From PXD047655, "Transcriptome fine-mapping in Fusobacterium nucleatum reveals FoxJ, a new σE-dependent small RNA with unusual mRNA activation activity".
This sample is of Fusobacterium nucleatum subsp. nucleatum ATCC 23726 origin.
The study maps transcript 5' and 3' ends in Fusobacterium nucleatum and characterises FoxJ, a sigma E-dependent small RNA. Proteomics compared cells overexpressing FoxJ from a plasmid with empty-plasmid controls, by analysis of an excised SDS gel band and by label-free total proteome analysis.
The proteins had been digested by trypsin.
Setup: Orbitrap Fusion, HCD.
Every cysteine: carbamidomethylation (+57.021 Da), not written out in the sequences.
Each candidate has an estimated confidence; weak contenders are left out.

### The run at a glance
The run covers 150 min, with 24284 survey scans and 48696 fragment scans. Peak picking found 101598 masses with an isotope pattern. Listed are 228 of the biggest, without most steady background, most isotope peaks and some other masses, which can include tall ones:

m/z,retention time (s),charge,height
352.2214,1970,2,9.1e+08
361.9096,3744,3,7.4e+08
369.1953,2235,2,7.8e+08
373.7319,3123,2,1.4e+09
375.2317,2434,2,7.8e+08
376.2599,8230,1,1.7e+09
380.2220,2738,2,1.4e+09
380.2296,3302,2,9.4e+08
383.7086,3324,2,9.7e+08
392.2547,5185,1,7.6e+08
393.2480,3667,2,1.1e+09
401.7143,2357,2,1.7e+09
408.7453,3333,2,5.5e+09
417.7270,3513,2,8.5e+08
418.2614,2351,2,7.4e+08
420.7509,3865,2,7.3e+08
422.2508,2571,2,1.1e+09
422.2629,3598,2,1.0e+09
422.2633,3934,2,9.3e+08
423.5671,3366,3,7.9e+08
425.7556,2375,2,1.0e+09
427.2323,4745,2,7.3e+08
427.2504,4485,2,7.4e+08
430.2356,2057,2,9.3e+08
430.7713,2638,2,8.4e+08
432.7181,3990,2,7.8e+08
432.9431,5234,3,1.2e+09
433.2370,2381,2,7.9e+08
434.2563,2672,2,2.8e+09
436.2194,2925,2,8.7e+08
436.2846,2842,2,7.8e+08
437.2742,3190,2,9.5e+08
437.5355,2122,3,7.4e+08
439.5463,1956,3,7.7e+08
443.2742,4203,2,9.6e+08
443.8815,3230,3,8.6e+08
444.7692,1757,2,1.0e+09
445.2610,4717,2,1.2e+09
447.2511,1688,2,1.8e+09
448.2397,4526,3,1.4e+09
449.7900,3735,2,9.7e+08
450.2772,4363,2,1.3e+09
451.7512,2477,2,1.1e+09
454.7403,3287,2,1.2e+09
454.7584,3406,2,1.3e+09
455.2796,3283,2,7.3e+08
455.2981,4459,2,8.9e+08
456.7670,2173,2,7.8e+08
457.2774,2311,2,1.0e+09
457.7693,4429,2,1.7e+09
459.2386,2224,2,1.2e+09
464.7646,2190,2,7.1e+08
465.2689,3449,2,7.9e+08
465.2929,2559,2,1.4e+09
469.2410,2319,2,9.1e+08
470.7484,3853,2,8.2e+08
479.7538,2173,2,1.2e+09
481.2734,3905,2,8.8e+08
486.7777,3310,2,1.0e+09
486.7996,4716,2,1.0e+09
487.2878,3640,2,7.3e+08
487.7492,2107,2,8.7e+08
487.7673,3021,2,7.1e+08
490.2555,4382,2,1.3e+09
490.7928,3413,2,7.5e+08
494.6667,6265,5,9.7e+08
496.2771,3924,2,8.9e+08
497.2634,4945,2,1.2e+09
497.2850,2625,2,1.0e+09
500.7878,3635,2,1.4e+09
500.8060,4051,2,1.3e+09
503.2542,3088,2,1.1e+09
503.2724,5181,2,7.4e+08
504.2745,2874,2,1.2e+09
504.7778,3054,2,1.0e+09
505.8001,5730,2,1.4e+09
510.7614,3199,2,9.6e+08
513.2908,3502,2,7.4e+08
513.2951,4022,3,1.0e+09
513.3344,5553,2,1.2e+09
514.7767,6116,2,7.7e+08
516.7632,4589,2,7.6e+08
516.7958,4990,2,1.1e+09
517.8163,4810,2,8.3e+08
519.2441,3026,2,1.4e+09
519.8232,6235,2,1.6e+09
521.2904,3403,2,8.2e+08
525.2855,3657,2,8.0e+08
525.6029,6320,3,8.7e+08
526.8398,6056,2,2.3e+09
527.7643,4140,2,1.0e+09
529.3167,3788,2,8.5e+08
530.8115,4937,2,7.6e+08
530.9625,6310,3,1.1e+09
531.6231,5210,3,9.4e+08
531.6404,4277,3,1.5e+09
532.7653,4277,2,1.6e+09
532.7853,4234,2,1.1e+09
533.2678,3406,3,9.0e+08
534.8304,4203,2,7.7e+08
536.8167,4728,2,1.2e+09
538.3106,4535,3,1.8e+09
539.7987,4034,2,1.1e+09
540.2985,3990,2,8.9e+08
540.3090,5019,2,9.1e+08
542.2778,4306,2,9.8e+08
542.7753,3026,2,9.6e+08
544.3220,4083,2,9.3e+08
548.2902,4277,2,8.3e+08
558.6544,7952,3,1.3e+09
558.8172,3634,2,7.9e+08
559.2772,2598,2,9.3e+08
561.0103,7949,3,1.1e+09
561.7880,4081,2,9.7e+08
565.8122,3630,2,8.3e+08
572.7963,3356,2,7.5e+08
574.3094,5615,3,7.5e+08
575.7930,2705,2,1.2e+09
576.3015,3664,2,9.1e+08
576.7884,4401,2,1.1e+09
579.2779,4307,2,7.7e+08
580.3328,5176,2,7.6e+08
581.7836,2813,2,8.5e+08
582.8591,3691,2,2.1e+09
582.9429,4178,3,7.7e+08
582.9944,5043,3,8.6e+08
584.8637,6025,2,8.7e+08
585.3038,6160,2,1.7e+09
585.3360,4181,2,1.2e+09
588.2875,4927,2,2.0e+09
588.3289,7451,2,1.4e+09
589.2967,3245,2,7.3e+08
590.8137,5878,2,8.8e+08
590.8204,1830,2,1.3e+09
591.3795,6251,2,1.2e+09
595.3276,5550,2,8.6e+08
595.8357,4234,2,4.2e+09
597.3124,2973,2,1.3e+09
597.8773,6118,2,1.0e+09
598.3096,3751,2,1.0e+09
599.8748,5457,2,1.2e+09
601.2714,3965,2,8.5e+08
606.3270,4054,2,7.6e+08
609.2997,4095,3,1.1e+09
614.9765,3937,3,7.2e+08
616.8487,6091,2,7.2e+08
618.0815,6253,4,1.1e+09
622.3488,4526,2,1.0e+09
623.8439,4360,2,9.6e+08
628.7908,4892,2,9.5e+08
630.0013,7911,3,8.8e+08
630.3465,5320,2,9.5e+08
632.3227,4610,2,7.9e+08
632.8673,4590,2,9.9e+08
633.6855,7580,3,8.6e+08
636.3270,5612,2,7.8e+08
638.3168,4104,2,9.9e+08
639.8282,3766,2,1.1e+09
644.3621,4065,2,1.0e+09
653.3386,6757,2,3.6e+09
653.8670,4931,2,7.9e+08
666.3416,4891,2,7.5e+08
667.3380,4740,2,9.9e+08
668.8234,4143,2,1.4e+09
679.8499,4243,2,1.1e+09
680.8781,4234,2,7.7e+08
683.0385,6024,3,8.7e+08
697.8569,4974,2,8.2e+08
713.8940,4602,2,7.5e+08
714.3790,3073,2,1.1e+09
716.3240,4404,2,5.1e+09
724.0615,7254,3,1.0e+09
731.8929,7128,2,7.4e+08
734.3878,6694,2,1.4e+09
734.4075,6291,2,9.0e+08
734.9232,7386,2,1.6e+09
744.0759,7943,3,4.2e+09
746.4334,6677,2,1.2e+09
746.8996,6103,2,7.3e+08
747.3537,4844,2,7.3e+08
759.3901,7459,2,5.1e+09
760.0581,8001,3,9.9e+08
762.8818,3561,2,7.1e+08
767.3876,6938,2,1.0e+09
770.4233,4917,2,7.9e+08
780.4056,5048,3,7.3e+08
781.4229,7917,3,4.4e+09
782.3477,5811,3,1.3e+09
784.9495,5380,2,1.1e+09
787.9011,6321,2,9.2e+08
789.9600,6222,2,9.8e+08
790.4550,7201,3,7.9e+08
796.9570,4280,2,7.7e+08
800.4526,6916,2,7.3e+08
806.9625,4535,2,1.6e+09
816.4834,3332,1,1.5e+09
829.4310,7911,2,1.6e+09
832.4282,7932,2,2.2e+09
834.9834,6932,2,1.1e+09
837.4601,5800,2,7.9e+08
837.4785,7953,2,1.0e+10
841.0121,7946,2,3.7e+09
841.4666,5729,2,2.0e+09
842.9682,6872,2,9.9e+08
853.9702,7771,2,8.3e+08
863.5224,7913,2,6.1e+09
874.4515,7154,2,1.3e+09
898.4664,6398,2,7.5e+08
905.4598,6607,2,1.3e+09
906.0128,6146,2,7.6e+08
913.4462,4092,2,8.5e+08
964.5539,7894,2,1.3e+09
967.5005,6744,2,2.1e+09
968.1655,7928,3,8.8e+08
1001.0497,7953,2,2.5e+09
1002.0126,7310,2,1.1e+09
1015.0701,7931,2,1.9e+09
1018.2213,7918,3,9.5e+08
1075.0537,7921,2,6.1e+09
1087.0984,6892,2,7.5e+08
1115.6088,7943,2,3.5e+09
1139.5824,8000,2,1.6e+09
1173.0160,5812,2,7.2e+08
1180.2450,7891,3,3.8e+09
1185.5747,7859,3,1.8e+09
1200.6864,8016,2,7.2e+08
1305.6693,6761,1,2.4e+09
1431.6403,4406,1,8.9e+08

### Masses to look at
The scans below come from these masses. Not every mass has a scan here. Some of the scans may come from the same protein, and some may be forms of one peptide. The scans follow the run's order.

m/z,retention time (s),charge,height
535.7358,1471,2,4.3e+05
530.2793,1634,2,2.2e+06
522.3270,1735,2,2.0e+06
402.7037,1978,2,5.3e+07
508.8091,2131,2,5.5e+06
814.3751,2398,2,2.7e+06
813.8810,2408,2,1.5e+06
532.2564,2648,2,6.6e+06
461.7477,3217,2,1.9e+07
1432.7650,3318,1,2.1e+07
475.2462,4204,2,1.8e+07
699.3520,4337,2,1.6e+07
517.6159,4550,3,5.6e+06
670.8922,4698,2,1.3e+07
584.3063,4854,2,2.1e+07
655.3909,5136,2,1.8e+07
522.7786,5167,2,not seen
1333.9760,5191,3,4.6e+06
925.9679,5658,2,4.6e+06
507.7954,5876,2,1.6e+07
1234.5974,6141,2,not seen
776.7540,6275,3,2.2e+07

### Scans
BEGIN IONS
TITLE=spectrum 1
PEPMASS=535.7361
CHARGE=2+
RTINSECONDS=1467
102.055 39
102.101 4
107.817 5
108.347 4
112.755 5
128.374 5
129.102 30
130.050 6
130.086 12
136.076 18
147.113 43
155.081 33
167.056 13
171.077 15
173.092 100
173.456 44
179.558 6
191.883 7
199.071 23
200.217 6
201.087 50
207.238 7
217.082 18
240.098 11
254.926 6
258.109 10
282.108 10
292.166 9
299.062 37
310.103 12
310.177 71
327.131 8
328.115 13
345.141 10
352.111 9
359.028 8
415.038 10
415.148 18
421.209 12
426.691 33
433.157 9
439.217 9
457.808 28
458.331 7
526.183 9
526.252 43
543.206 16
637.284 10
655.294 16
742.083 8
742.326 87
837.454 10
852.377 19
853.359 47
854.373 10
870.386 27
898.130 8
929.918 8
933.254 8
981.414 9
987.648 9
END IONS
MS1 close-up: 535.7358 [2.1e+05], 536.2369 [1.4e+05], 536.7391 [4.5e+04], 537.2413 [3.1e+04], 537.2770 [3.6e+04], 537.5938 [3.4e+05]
Putative peptide: AEQSESEYK
Est. probability: 0.99
Could also be: none
Labelled peaks:
  173.092 a2
  742.326 y6
  310.177 y2
  201.087 b2
  853.359 y7-NH3
  147.113 y1
  526.252 y4
  102.055 E immonium
  426.691 y7-H2O^2+
  129.102 y1-H2O
  870.386 y7
  199.071 internal SE-H2O
  852.377 y7-H2O
  217.082 internal SE
  136.076 Y immonium
  655.294 y5
  421.209 y3-H2O
  130.086 y1-NH3
  240.098 internal EQ-H2O
  258.109 internal EQ
  345.141 internal EQS
  637.284 y5-H2O
  292.166 y2-H2O
  981.414 y8-H2O
  439.217 y3
  433.157 internal SESE
  327.131 internal EQS-H2O

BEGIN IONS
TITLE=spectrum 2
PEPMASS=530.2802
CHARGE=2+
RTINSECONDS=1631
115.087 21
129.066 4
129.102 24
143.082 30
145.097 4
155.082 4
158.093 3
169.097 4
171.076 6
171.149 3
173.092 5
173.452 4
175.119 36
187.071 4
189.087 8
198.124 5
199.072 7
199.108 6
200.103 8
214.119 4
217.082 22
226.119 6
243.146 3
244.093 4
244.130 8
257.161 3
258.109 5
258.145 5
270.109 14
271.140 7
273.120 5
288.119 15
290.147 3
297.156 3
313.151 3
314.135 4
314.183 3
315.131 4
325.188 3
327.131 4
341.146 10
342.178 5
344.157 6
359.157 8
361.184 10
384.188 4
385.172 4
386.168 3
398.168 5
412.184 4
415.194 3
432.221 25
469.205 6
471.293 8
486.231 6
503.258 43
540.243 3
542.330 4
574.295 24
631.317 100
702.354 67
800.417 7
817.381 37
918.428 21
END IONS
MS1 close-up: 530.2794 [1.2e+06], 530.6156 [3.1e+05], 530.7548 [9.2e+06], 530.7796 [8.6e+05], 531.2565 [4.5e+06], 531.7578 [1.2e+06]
Putative peptide: MKEEAPVQK
Est. probability: 0.50
Could also be: GSILDGNIDR 0.05
Labelled peaks under the best match:
  129.102 y1-H2O
  361.184 a3
  471.293 y4
  800.417 y7
  258.145 y2-NH3
  384.188 b7-H2O^2+
  542.330 y5
  257.161 y2-H2O

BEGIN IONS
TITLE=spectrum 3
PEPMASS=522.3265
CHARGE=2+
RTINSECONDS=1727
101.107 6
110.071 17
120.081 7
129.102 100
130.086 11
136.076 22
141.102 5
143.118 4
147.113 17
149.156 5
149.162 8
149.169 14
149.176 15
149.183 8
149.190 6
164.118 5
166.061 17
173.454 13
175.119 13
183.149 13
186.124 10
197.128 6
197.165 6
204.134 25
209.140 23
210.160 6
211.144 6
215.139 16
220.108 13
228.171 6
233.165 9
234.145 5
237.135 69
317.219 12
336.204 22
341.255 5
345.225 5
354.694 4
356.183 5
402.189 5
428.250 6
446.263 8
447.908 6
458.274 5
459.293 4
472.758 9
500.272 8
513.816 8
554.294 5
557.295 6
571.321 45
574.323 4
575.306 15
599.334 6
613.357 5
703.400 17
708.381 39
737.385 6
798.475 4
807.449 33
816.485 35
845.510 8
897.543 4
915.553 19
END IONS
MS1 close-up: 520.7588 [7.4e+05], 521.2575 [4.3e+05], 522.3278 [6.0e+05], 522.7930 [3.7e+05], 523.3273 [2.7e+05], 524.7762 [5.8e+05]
Putative peptide: KVIKEELGK
Est. probability: 0.99
Could also be: none
Labelled peaks:
  129.102 y1-H2O
  816.485 y7
  204.134 y2
  915.553 y8
  703.400 y6
  147.113 y1
  575.306 y5
  317.219 y3
  130.086 y1-NH3
  186.124 y2-H2O
  500.272 internal IKEE
  446.263 y4
  513.816 prec-NH3^2+
  211.144 b2-NH3
  101.107 a1
  228.171 b2
  428.250 y4-H2O
  557.295 y5-H2O
  210.160 b2-H2O
  341.255 b3
  798.475 y7-H2O
  897.543 b8

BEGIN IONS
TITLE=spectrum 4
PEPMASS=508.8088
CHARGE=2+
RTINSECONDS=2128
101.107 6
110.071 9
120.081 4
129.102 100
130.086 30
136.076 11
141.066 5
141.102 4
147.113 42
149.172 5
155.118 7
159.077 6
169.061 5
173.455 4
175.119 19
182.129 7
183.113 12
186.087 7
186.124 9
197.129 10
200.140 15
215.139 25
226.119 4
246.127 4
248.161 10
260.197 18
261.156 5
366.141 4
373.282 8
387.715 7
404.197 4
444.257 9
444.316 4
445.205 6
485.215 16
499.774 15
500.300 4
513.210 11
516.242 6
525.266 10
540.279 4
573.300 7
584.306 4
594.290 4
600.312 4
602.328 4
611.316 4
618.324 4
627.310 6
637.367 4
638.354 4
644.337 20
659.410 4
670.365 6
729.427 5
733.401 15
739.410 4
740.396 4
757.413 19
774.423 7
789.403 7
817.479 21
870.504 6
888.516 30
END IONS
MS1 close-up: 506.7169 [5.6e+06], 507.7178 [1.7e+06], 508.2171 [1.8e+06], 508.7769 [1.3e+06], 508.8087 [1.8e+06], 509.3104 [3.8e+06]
Putative peptide: KAGTTNALLK
Est. probability: 0.99
Could also be: none
Labelled peaks:
  129.102 y1-H2O
  147.113 y1
  130.086 y1-NH3
  888.516 y9
  817.479 y8
  644.337 b7
  260.197 y2
  200.140 b2
  183.113 b2-NH3
  373.282 y3
  182.129 b2-H2O
  573.300 b6
  870.504 b9
  627.310 b7-NH3
  101.107 a1
  659.410 y6
  500.300 prec-NH3^2+
  444.316 y4
  740.396 b8-NH3
  739.410 b8-H2O

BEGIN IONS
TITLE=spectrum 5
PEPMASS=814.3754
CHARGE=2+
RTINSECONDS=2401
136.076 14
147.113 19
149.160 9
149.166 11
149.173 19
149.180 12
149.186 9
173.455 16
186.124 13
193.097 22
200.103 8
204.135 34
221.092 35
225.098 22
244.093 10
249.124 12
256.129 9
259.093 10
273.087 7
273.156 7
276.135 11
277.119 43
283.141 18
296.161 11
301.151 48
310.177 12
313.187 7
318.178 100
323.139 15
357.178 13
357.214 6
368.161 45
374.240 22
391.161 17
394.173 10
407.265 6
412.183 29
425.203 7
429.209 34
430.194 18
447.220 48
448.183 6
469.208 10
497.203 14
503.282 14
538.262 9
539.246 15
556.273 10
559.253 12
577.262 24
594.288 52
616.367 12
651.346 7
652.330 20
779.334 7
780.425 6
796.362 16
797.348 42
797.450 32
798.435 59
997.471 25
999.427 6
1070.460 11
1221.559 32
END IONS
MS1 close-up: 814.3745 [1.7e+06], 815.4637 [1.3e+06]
Putative peptide: EELGKAEQSESEYK isolated at M+1
Est. probability: 0.35
Could also be: none
Labelled peaks:
  147.113 y1
  136.076 Y immonium
  310.177 y2
  1070.460 y9
  259.093 b2
  999.427 y8

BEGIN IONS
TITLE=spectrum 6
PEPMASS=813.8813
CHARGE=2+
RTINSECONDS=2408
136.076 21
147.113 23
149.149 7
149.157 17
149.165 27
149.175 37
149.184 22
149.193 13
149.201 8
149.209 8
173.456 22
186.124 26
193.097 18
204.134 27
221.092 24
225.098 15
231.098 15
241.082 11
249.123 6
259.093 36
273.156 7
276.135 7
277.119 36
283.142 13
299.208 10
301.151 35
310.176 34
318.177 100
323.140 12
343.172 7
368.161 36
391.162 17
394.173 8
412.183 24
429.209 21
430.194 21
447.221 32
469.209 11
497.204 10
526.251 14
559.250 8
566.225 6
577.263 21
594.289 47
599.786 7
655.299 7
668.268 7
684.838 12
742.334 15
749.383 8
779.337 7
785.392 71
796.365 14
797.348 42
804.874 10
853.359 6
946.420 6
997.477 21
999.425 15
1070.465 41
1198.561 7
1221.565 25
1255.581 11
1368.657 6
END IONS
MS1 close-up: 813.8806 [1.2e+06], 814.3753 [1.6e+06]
Against scan 1, the neutral mass is about 556.29 Da heavier. Recurring here: that scan's y1, y2, y4 and y5.
Putative peptide: EELGKAEQSESEYK
Est. probability: 0.99
Could also be: none
Labelled peaks:
  1070.465 y9
  259.093 b2
  310.176 y2
  147.113 y1
  136.076 Y immonium
  999.425 y8
  231.098 a2
  526.251 y4
  684.838 y12^2+
  1255.581 y11
  241.082 b2-H2O
  299.208 internal LGK
  804.874 prec-H2O^2+
  655.299 y5
  599.786 y10^2+
  1198.561 y10
  853.359 y7-NH3
  1368.657 y12

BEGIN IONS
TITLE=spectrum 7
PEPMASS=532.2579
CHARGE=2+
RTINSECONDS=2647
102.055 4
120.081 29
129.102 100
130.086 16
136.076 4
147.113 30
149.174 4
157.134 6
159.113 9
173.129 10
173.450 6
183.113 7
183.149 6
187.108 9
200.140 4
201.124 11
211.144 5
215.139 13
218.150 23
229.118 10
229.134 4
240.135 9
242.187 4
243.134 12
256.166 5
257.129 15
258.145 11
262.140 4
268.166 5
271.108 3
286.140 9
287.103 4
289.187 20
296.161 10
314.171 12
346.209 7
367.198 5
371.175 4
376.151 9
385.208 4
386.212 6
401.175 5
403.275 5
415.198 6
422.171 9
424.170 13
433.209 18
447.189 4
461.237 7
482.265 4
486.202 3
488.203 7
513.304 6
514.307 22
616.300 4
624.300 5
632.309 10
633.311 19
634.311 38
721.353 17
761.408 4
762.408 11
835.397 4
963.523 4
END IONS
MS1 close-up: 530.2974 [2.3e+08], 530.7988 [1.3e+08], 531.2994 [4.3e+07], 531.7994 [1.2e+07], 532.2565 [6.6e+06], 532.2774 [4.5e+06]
Putative peptide: LDNPYDAQK
Est. probability: 0.99
Could also be: none
Labelled peaks:
  129.102 y1-H2O
  147.113 y1
  721.353 y6
  130.086 y1-NH3
  258.145 y2-NH3
  201.124 a2
  229.118 b2
  346.209 y3
  461.237 y4
  624.300 y5
  136.076 Y immonium
  835.397 y7

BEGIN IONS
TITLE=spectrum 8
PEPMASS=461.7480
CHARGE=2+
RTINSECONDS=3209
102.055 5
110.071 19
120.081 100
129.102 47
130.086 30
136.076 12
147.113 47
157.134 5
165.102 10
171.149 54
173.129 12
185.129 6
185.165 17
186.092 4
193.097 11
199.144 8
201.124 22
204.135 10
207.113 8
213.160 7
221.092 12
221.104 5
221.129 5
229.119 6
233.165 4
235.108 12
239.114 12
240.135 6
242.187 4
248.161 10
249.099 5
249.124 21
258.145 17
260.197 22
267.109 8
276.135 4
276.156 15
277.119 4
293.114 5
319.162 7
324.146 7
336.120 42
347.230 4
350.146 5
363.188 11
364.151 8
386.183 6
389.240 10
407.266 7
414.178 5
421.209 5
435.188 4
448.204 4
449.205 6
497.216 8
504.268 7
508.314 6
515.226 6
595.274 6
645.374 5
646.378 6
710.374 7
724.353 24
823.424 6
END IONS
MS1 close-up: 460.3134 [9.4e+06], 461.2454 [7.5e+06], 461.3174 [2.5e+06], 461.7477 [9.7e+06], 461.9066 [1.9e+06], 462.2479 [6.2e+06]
Putative peptide: VVGYDLEK
Est. probability: 0.99
Could also be: none
Labelled peaks:
  171.149 a2
  147.113 y1
  129.102 y1-H2O
  336.120 internal GYD
  130.086 y1-NH3
  724.353 y6
  258.145 y2-H2O
  276.156 y2
  136.076 Y immonium
  389.240 y3
  199.144 b2
  504.268 y4
  449.205 internal GYDL
  823.424 y7
  102.055 E immonium
  435.188 internal VGYD
Another precursor seems to contribute: FEHTFLK (2+, m/z 461.25): y2 260.197, b2 277.119, y3 407.266, b3 414.178, y4 508.314, b4 515.226, y5 645.374

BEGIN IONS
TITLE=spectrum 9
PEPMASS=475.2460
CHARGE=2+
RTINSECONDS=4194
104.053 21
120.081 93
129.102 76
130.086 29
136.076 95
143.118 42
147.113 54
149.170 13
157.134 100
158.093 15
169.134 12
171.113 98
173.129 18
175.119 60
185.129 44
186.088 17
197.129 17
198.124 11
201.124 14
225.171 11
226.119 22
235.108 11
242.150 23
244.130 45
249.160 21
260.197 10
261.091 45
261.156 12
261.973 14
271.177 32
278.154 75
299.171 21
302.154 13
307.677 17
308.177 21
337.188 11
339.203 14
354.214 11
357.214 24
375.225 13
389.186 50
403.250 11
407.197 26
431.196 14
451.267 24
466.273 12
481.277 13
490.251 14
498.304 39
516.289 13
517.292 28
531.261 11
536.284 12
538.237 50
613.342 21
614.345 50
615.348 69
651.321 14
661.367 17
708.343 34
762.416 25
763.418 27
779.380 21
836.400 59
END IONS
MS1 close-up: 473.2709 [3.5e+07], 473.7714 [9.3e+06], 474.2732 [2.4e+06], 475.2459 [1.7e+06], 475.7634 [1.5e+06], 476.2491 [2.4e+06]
Putative peptide: LGAGLMEMK
Est. probability: 0.99
Could also be: none
Labelled peaks:
  171.113 b2
  129.102 y1-H2O
  278.154 y2
  836.400 y8
  147.113 y1
  538.237 y4
  389.186 y3-H2O
  143.118 a2
  708.343 y6
  271.177 a4
  130.086 y1-NH3
  407.197 y3
  242.150 b3
  299.171 b4
  104.053 M immonium
  779.380 y7
  186.088 internal GAG
  431.196 internal GLME
  651.321 y5
  302.154 internal GLM

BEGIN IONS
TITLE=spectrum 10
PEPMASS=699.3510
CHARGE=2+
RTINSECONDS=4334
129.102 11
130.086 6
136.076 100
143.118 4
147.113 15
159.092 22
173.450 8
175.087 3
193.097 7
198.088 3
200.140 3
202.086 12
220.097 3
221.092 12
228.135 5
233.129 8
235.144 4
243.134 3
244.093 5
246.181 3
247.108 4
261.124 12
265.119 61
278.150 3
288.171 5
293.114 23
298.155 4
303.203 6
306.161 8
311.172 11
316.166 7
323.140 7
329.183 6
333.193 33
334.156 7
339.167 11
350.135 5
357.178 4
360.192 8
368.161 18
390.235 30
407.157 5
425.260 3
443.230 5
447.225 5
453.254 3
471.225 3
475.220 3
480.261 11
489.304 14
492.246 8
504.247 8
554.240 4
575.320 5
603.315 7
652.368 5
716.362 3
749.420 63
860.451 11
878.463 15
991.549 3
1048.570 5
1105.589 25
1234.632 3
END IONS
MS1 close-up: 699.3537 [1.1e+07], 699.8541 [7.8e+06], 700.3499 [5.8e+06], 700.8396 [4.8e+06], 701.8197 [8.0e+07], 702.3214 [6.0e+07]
Putative peptide: YEGGIEPYVSGVK
Est. probability: 0.99
Could also be: none
Labelled peaks:
  136.076 Y immonium
  749.420 y7
  265.119 a2
  390.235 y4
  1105.589 y11
  293.114 b2
  878.463 y8
  147.113 y1
  489.304 y5
  261.124 internal PY
  129.102 y1-H2O
  860.451 y8-H2O
  360.192 internal PYV
  504.247 internal PYVSG
  233.129 internal PY-CO
  603.315 internal PYVSGV
  303.203 y3
  130.086 y1-NH3
  1048.570 y10
  350.135 b3
  228.135 internal GGI
  652.368 y6
  244.093 internal EGG
  407.157 b4
  447.225 internal PYVS
  357.178 internal EGGI
  991.549 y9
  1234.632 y12
  243.134 internal IE
  246.181 y2

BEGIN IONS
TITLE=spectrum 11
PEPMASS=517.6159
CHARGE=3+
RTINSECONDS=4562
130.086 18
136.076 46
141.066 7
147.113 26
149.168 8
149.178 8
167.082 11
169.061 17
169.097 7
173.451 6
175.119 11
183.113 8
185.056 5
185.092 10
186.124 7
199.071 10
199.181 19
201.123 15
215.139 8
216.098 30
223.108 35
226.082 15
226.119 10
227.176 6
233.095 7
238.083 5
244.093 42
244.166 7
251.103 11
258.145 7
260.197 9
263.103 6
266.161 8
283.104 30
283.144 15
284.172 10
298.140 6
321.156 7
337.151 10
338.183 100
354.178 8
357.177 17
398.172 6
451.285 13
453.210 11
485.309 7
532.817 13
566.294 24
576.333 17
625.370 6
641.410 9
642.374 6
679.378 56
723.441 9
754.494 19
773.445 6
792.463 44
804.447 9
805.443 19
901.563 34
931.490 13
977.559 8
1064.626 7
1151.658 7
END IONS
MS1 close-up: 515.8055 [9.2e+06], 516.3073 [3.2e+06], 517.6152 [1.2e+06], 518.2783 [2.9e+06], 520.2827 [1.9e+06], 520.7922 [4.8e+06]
Putative peptide: EGNVSYFIRPQIK
Est. probability: 0.99
Could also be: none
Labelled peaks:
  136.076 Y immonium
  901.563 y7
  283.104 b3-H2O
  147.113 y1
  754.494 y6
  130.086 y1-NH3
  576.333 y9^2+
  169.061 b2-H2O
  451.285 y7^2+
  532.817 y8^2+
  641.410 y5
  260.197 y2
  1151.658 y9
  485.309 y4
  1064.626 y8
  398.172 internal SYF
Another precursor seems to contribute: NEILLDYR (2+, m/z 518.28): y1 175.119, b2 244.093, y2 338.183, b3 357.177, y3 453.210, y4 566.294, y5 679.378, y6 792.463

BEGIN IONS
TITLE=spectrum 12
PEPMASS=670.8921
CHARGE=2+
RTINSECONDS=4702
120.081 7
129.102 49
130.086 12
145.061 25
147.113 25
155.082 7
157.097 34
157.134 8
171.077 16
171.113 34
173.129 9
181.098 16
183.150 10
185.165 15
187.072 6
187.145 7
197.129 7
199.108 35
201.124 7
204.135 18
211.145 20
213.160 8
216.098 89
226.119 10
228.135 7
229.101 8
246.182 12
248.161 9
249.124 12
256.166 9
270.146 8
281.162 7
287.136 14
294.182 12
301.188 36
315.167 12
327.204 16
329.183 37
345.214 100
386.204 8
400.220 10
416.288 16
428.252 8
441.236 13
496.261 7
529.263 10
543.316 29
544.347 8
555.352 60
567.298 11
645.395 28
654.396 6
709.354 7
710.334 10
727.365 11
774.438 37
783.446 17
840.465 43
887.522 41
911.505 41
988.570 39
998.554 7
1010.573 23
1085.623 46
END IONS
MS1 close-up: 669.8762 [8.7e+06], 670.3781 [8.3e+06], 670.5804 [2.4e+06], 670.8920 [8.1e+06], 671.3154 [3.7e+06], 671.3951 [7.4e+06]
Putative peptide: GVVPTIETQGIVK
Est. probability: 0.99
Could also be: none
Labelled peaks:
  129.102 a2
  1085.623 y10
  887.522 y8
  988.570 y9
  774.438 y7
  157.097 b2
  543.316 y10^2+
  645.395 y6
  147.113 y1
  416.288 y4
  287.136 internal TQG
  441.236 internal PTIE
  246.182 y2
  130.086 y1-NH3
  400.220 internal TQGI
  256.166 b3
  544.347 y5

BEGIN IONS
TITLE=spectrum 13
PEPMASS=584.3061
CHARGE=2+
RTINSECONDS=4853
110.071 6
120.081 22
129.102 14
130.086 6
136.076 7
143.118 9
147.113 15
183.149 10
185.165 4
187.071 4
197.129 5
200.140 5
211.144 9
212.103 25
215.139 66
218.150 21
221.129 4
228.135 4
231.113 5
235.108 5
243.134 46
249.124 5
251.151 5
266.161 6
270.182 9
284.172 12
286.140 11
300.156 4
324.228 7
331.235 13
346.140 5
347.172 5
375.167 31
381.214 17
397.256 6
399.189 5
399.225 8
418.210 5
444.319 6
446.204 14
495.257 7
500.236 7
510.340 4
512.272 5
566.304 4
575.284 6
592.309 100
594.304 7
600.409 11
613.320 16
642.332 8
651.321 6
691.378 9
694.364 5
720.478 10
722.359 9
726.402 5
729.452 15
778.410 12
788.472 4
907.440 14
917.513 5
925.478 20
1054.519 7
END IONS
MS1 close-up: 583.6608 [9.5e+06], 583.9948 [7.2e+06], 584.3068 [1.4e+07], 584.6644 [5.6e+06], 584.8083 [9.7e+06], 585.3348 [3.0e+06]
Putative peptide: IEFSVPNYAK
Est. probability: 0.99
Could also be: none
Labelled peaks:
  592.309 y5
  215.139 a2
  243.134 b2
  375.167 internal PNY
  212.103 internal PN
  120.081 F immonium
  218.150 y2
  925.478 y8
  381.214 y3
  147.113 y1
  446.204 internal PNYA
  129.102 y1-H2O
  778.410 y7
  691.378 y6
  495.257 y4
  136.076 Y immonium
  1054.519 y9
  575.284 y5-NH3
  130.086 y1-NH3
  197.129 internal VP
  235.108 internal FS
  200.140 y2-H2O

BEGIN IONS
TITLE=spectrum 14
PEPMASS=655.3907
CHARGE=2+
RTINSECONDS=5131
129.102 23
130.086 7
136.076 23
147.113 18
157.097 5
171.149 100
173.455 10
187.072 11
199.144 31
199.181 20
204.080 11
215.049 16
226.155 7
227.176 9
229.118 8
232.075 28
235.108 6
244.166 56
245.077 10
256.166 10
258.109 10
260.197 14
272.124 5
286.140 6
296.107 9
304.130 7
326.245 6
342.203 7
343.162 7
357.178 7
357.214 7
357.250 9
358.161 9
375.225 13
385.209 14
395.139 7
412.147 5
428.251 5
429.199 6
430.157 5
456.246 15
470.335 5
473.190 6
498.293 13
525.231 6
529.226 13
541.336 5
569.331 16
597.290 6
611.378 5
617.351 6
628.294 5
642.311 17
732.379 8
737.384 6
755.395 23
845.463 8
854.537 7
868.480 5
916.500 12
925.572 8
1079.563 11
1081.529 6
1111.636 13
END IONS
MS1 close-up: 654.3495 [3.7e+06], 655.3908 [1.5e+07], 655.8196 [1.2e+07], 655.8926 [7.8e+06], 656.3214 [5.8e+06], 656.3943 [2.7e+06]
Putative peptide: VVGEAGDVILIPK
Est. probability: 0.99
Could also be: none
Labelled peaks:
  171.149 a2
  244.166 y2
  199.144 b2
  129.102 y1-H2O
  147.113 y1
  456.246 b5
  385.209 b4
  1111.636 y11
  256.166 b3
  258.109 internal GEA
  357.250 y3
  925.572 y9
  357.214 a4
  226.155 y2-H2O
  343.162 internal AGDV
  130.086 y1-NH3
  854.537 y8
  357.178 internal VGEA
  326.245 internal VIL
  286.140 internal VGE
  428.251 a5
  272.124 internal GDV
  470.335 y4
  628.294 b7
Another precursor seems to contribute: ACYALDEIDLK (2+, m/z 655.82): b2 232.075, y2 260.197, y3 375.225, b3 395.139, y5 617.351, y6 732.379, y7 845.463, y8 916.500, y9 1079.563

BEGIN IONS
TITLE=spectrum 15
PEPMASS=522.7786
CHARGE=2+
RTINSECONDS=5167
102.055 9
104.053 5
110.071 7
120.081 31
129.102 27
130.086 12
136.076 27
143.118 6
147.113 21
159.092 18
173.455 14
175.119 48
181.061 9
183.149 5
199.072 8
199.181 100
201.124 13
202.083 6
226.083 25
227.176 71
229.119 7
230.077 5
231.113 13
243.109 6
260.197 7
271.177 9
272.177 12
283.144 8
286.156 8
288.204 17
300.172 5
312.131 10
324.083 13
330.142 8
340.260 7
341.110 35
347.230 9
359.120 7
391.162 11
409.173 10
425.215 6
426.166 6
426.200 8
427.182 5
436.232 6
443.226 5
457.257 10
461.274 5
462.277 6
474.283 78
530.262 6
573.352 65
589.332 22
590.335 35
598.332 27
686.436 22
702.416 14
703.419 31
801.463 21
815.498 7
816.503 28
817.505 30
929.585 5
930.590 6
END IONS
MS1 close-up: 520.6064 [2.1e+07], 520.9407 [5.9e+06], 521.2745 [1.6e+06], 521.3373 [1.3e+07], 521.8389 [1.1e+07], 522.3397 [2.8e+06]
Putative peptide: ENDLVWIR
Est. probability: 0.99
Could also be: none
Labelled peaks:
  474.283 y3
  573.352 y4
  175.119 y1
  341.110 b3-H2O
  226.083 b2-H2O
  686.436 y5
  801.463 y6
  159.092 W immonium
  288.204 y2
  457.257 y3-NH3
  271.177 y2-NH3
  102.055 a1
  359.120 b3
Another precursor seems to contribute: ILLLGANSIK (2+, m/z 521.34): y1 147.113, b2 227.176, y2 260.197, b3 340.260, y3 347.230, y4 461.274, y6 589.332, y7 702.416, y8 815.498

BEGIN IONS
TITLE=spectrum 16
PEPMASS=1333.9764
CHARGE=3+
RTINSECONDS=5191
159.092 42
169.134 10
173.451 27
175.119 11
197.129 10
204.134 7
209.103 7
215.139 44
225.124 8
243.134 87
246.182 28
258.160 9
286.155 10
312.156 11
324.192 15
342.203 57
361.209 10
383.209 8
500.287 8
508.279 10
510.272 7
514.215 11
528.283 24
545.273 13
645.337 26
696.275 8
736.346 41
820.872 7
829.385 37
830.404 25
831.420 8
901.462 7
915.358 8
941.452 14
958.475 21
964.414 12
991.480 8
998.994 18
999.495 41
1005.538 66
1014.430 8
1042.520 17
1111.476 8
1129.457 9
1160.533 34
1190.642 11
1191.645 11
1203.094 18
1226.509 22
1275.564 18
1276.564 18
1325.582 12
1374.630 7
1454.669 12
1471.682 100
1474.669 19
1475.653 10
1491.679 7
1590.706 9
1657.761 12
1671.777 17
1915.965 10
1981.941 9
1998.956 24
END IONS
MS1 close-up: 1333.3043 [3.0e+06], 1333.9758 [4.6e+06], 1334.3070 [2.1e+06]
Putative peptide: unidentified

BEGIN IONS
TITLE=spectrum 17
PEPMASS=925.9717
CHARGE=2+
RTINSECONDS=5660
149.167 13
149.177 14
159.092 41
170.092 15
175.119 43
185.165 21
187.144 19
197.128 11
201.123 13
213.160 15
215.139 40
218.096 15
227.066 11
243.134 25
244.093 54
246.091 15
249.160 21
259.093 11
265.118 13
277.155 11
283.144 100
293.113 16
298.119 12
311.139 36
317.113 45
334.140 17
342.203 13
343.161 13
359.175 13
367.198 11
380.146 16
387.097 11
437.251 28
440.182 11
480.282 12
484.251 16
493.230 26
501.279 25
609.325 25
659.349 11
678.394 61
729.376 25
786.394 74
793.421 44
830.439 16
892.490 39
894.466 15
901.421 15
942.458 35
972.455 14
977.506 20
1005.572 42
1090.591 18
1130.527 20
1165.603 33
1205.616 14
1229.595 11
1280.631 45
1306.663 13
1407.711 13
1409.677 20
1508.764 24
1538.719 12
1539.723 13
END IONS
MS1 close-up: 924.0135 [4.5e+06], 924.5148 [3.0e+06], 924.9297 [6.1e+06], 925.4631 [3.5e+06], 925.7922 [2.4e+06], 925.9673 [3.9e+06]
Putative peptide: DQVTTTDLFTLQESPR
Est. probability: 0.90
Could also be: none
Labelled peaks:
  244.093 b2
  175.119 y1
  1508.764 y13
  977.506 y8
  1090.591 y9
  830.439 y7
  1205.616 y10
  1306.663 y11
  343.161 b3
  1407.711 y12
  227.066 b2-NH3

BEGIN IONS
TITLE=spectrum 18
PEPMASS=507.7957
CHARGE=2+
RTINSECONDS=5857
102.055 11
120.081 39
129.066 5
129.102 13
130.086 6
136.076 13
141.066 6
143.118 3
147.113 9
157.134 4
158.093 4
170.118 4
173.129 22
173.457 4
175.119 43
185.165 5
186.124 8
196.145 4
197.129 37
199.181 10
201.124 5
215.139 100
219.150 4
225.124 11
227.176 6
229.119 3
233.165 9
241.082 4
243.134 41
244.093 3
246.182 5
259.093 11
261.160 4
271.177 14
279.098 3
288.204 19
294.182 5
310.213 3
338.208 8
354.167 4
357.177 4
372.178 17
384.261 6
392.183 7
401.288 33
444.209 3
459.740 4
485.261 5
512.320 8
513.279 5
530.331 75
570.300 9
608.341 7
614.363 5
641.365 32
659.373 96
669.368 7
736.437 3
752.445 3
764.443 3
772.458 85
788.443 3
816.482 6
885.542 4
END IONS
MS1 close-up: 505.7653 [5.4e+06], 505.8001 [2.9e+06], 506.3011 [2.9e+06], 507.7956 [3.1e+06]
Putative peptide: ELLEELIR
Est. probability: 0.99
Could also be: none
Labelled peaks:
  215.139 a2
  659.373 y5
  772.458 y6
  530.331 y4
  175.119 y1
  243.134 b2
  401.288 y3
  641.365 y5-H2O
  288.204 y2
  372.178 internal LEE
  271.177 y2-NH3
  225.124 b2-H2O
  259.093 internal EE
  102.055 a1
  199.181 internal LL-CO
  512.320 y4-H2O
  338.208 b3-H2O
  384.261 y3-NH3
  227.176 internal LL
  485.261 b4
  158.093 y1-NH3
  354.167 internal LEE-H2O
  885.542 y7
  241.082 internal EE-H2O

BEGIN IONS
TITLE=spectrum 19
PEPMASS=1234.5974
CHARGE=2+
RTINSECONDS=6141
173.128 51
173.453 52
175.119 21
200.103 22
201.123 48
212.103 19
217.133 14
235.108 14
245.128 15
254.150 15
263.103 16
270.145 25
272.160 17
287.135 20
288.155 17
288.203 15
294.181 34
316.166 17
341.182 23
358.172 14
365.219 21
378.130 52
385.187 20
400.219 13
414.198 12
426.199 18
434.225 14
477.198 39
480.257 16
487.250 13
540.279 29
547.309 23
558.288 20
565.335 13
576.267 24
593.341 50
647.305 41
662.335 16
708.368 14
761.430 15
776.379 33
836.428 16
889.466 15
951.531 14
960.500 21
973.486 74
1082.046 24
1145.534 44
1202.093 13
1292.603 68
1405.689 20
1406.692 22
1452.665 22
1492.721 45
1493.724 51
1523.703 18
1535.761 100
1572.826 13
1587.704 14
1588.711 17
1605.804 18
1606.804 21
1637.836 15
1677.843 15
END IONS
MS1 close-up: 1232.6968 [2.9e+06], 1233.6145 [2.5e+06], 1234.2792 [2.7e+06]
Putative peptide: no reliable match

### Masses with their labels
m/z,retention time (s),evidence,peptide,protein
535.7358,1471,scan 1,AEQSESEYK,eutQ
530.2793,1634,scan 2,MKEEAPVQK (uncertain),"TonB-dependent receptor plug domain protein (D5REJ7), if the peptide is right"
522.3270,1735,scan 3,KVIKEELGK,eutQ
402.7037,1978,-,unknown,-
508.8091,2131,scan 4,KAGTTNALLK,TonB-dependent receptor plug domain protein (D5REJ7)
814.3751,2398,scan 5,EELGKAEQSESEYK isolated at M+1 (only a guess),"eutQ, if the peptide is right"
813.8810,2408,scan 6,EELGKAEQSESEYK,eutQ
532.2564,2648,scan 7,LDNPYDAQK,lolE
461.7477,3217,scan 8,VVGYDLEK,lolE
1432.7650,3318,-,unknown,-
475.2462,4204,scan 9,LGAGLMEMK,eutQ
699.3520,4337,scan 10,YEGGIEPYVSGVK,lolE
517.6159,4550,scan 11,EGNVSYFIRPQIK,TonB-dependent receptor plug domain protein (D5REJ7)
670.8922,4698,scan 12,GVVPTIETQGIVK,lolE
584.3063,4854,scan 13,IEFSVPNYAK,eutQ
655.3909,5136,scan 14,VVGEAGDVILIPK,eutQ
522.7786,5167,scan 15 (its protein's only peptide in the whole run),ENDLVWIR,Uncharacterized protein (D5R9Y1) (rests on one peptide)
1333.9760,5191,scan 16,unknown,-
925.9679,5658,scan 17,DQVTTTDLFTLQESPR,eutQ
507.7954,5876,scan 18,ELLEELIR,eutQ
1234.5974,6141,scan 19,unknown,-
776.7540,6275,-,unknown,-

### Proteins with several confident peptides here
- Scans 1, 3, 6, 9, 13, 14, 17 and 18: 8 peptides of Ethanolamine utilization protein EutQ (eutQ, D5RF27). These scans cover residues 4-29, 57-81, 111-123 and 127-136 of its 149 residues. Scan 5 may belong here too.
- Scans 4 and 11: 2 peptides of TonB-dependent receptor plug domain protein (HMPREF0397_1632, D5REJ7). These scans cover residues 260-269 and 315-327 of its 647 residues. Scan 2 may belong here too.
- Scans 7, 8, 10 and 12: 4 peptides of Lipoprotein releasing system, transmembrane protein, LolC/E family (lolE, D5RAJ0). These scans cover residues 83-116 and 212-220 of its 389 residues.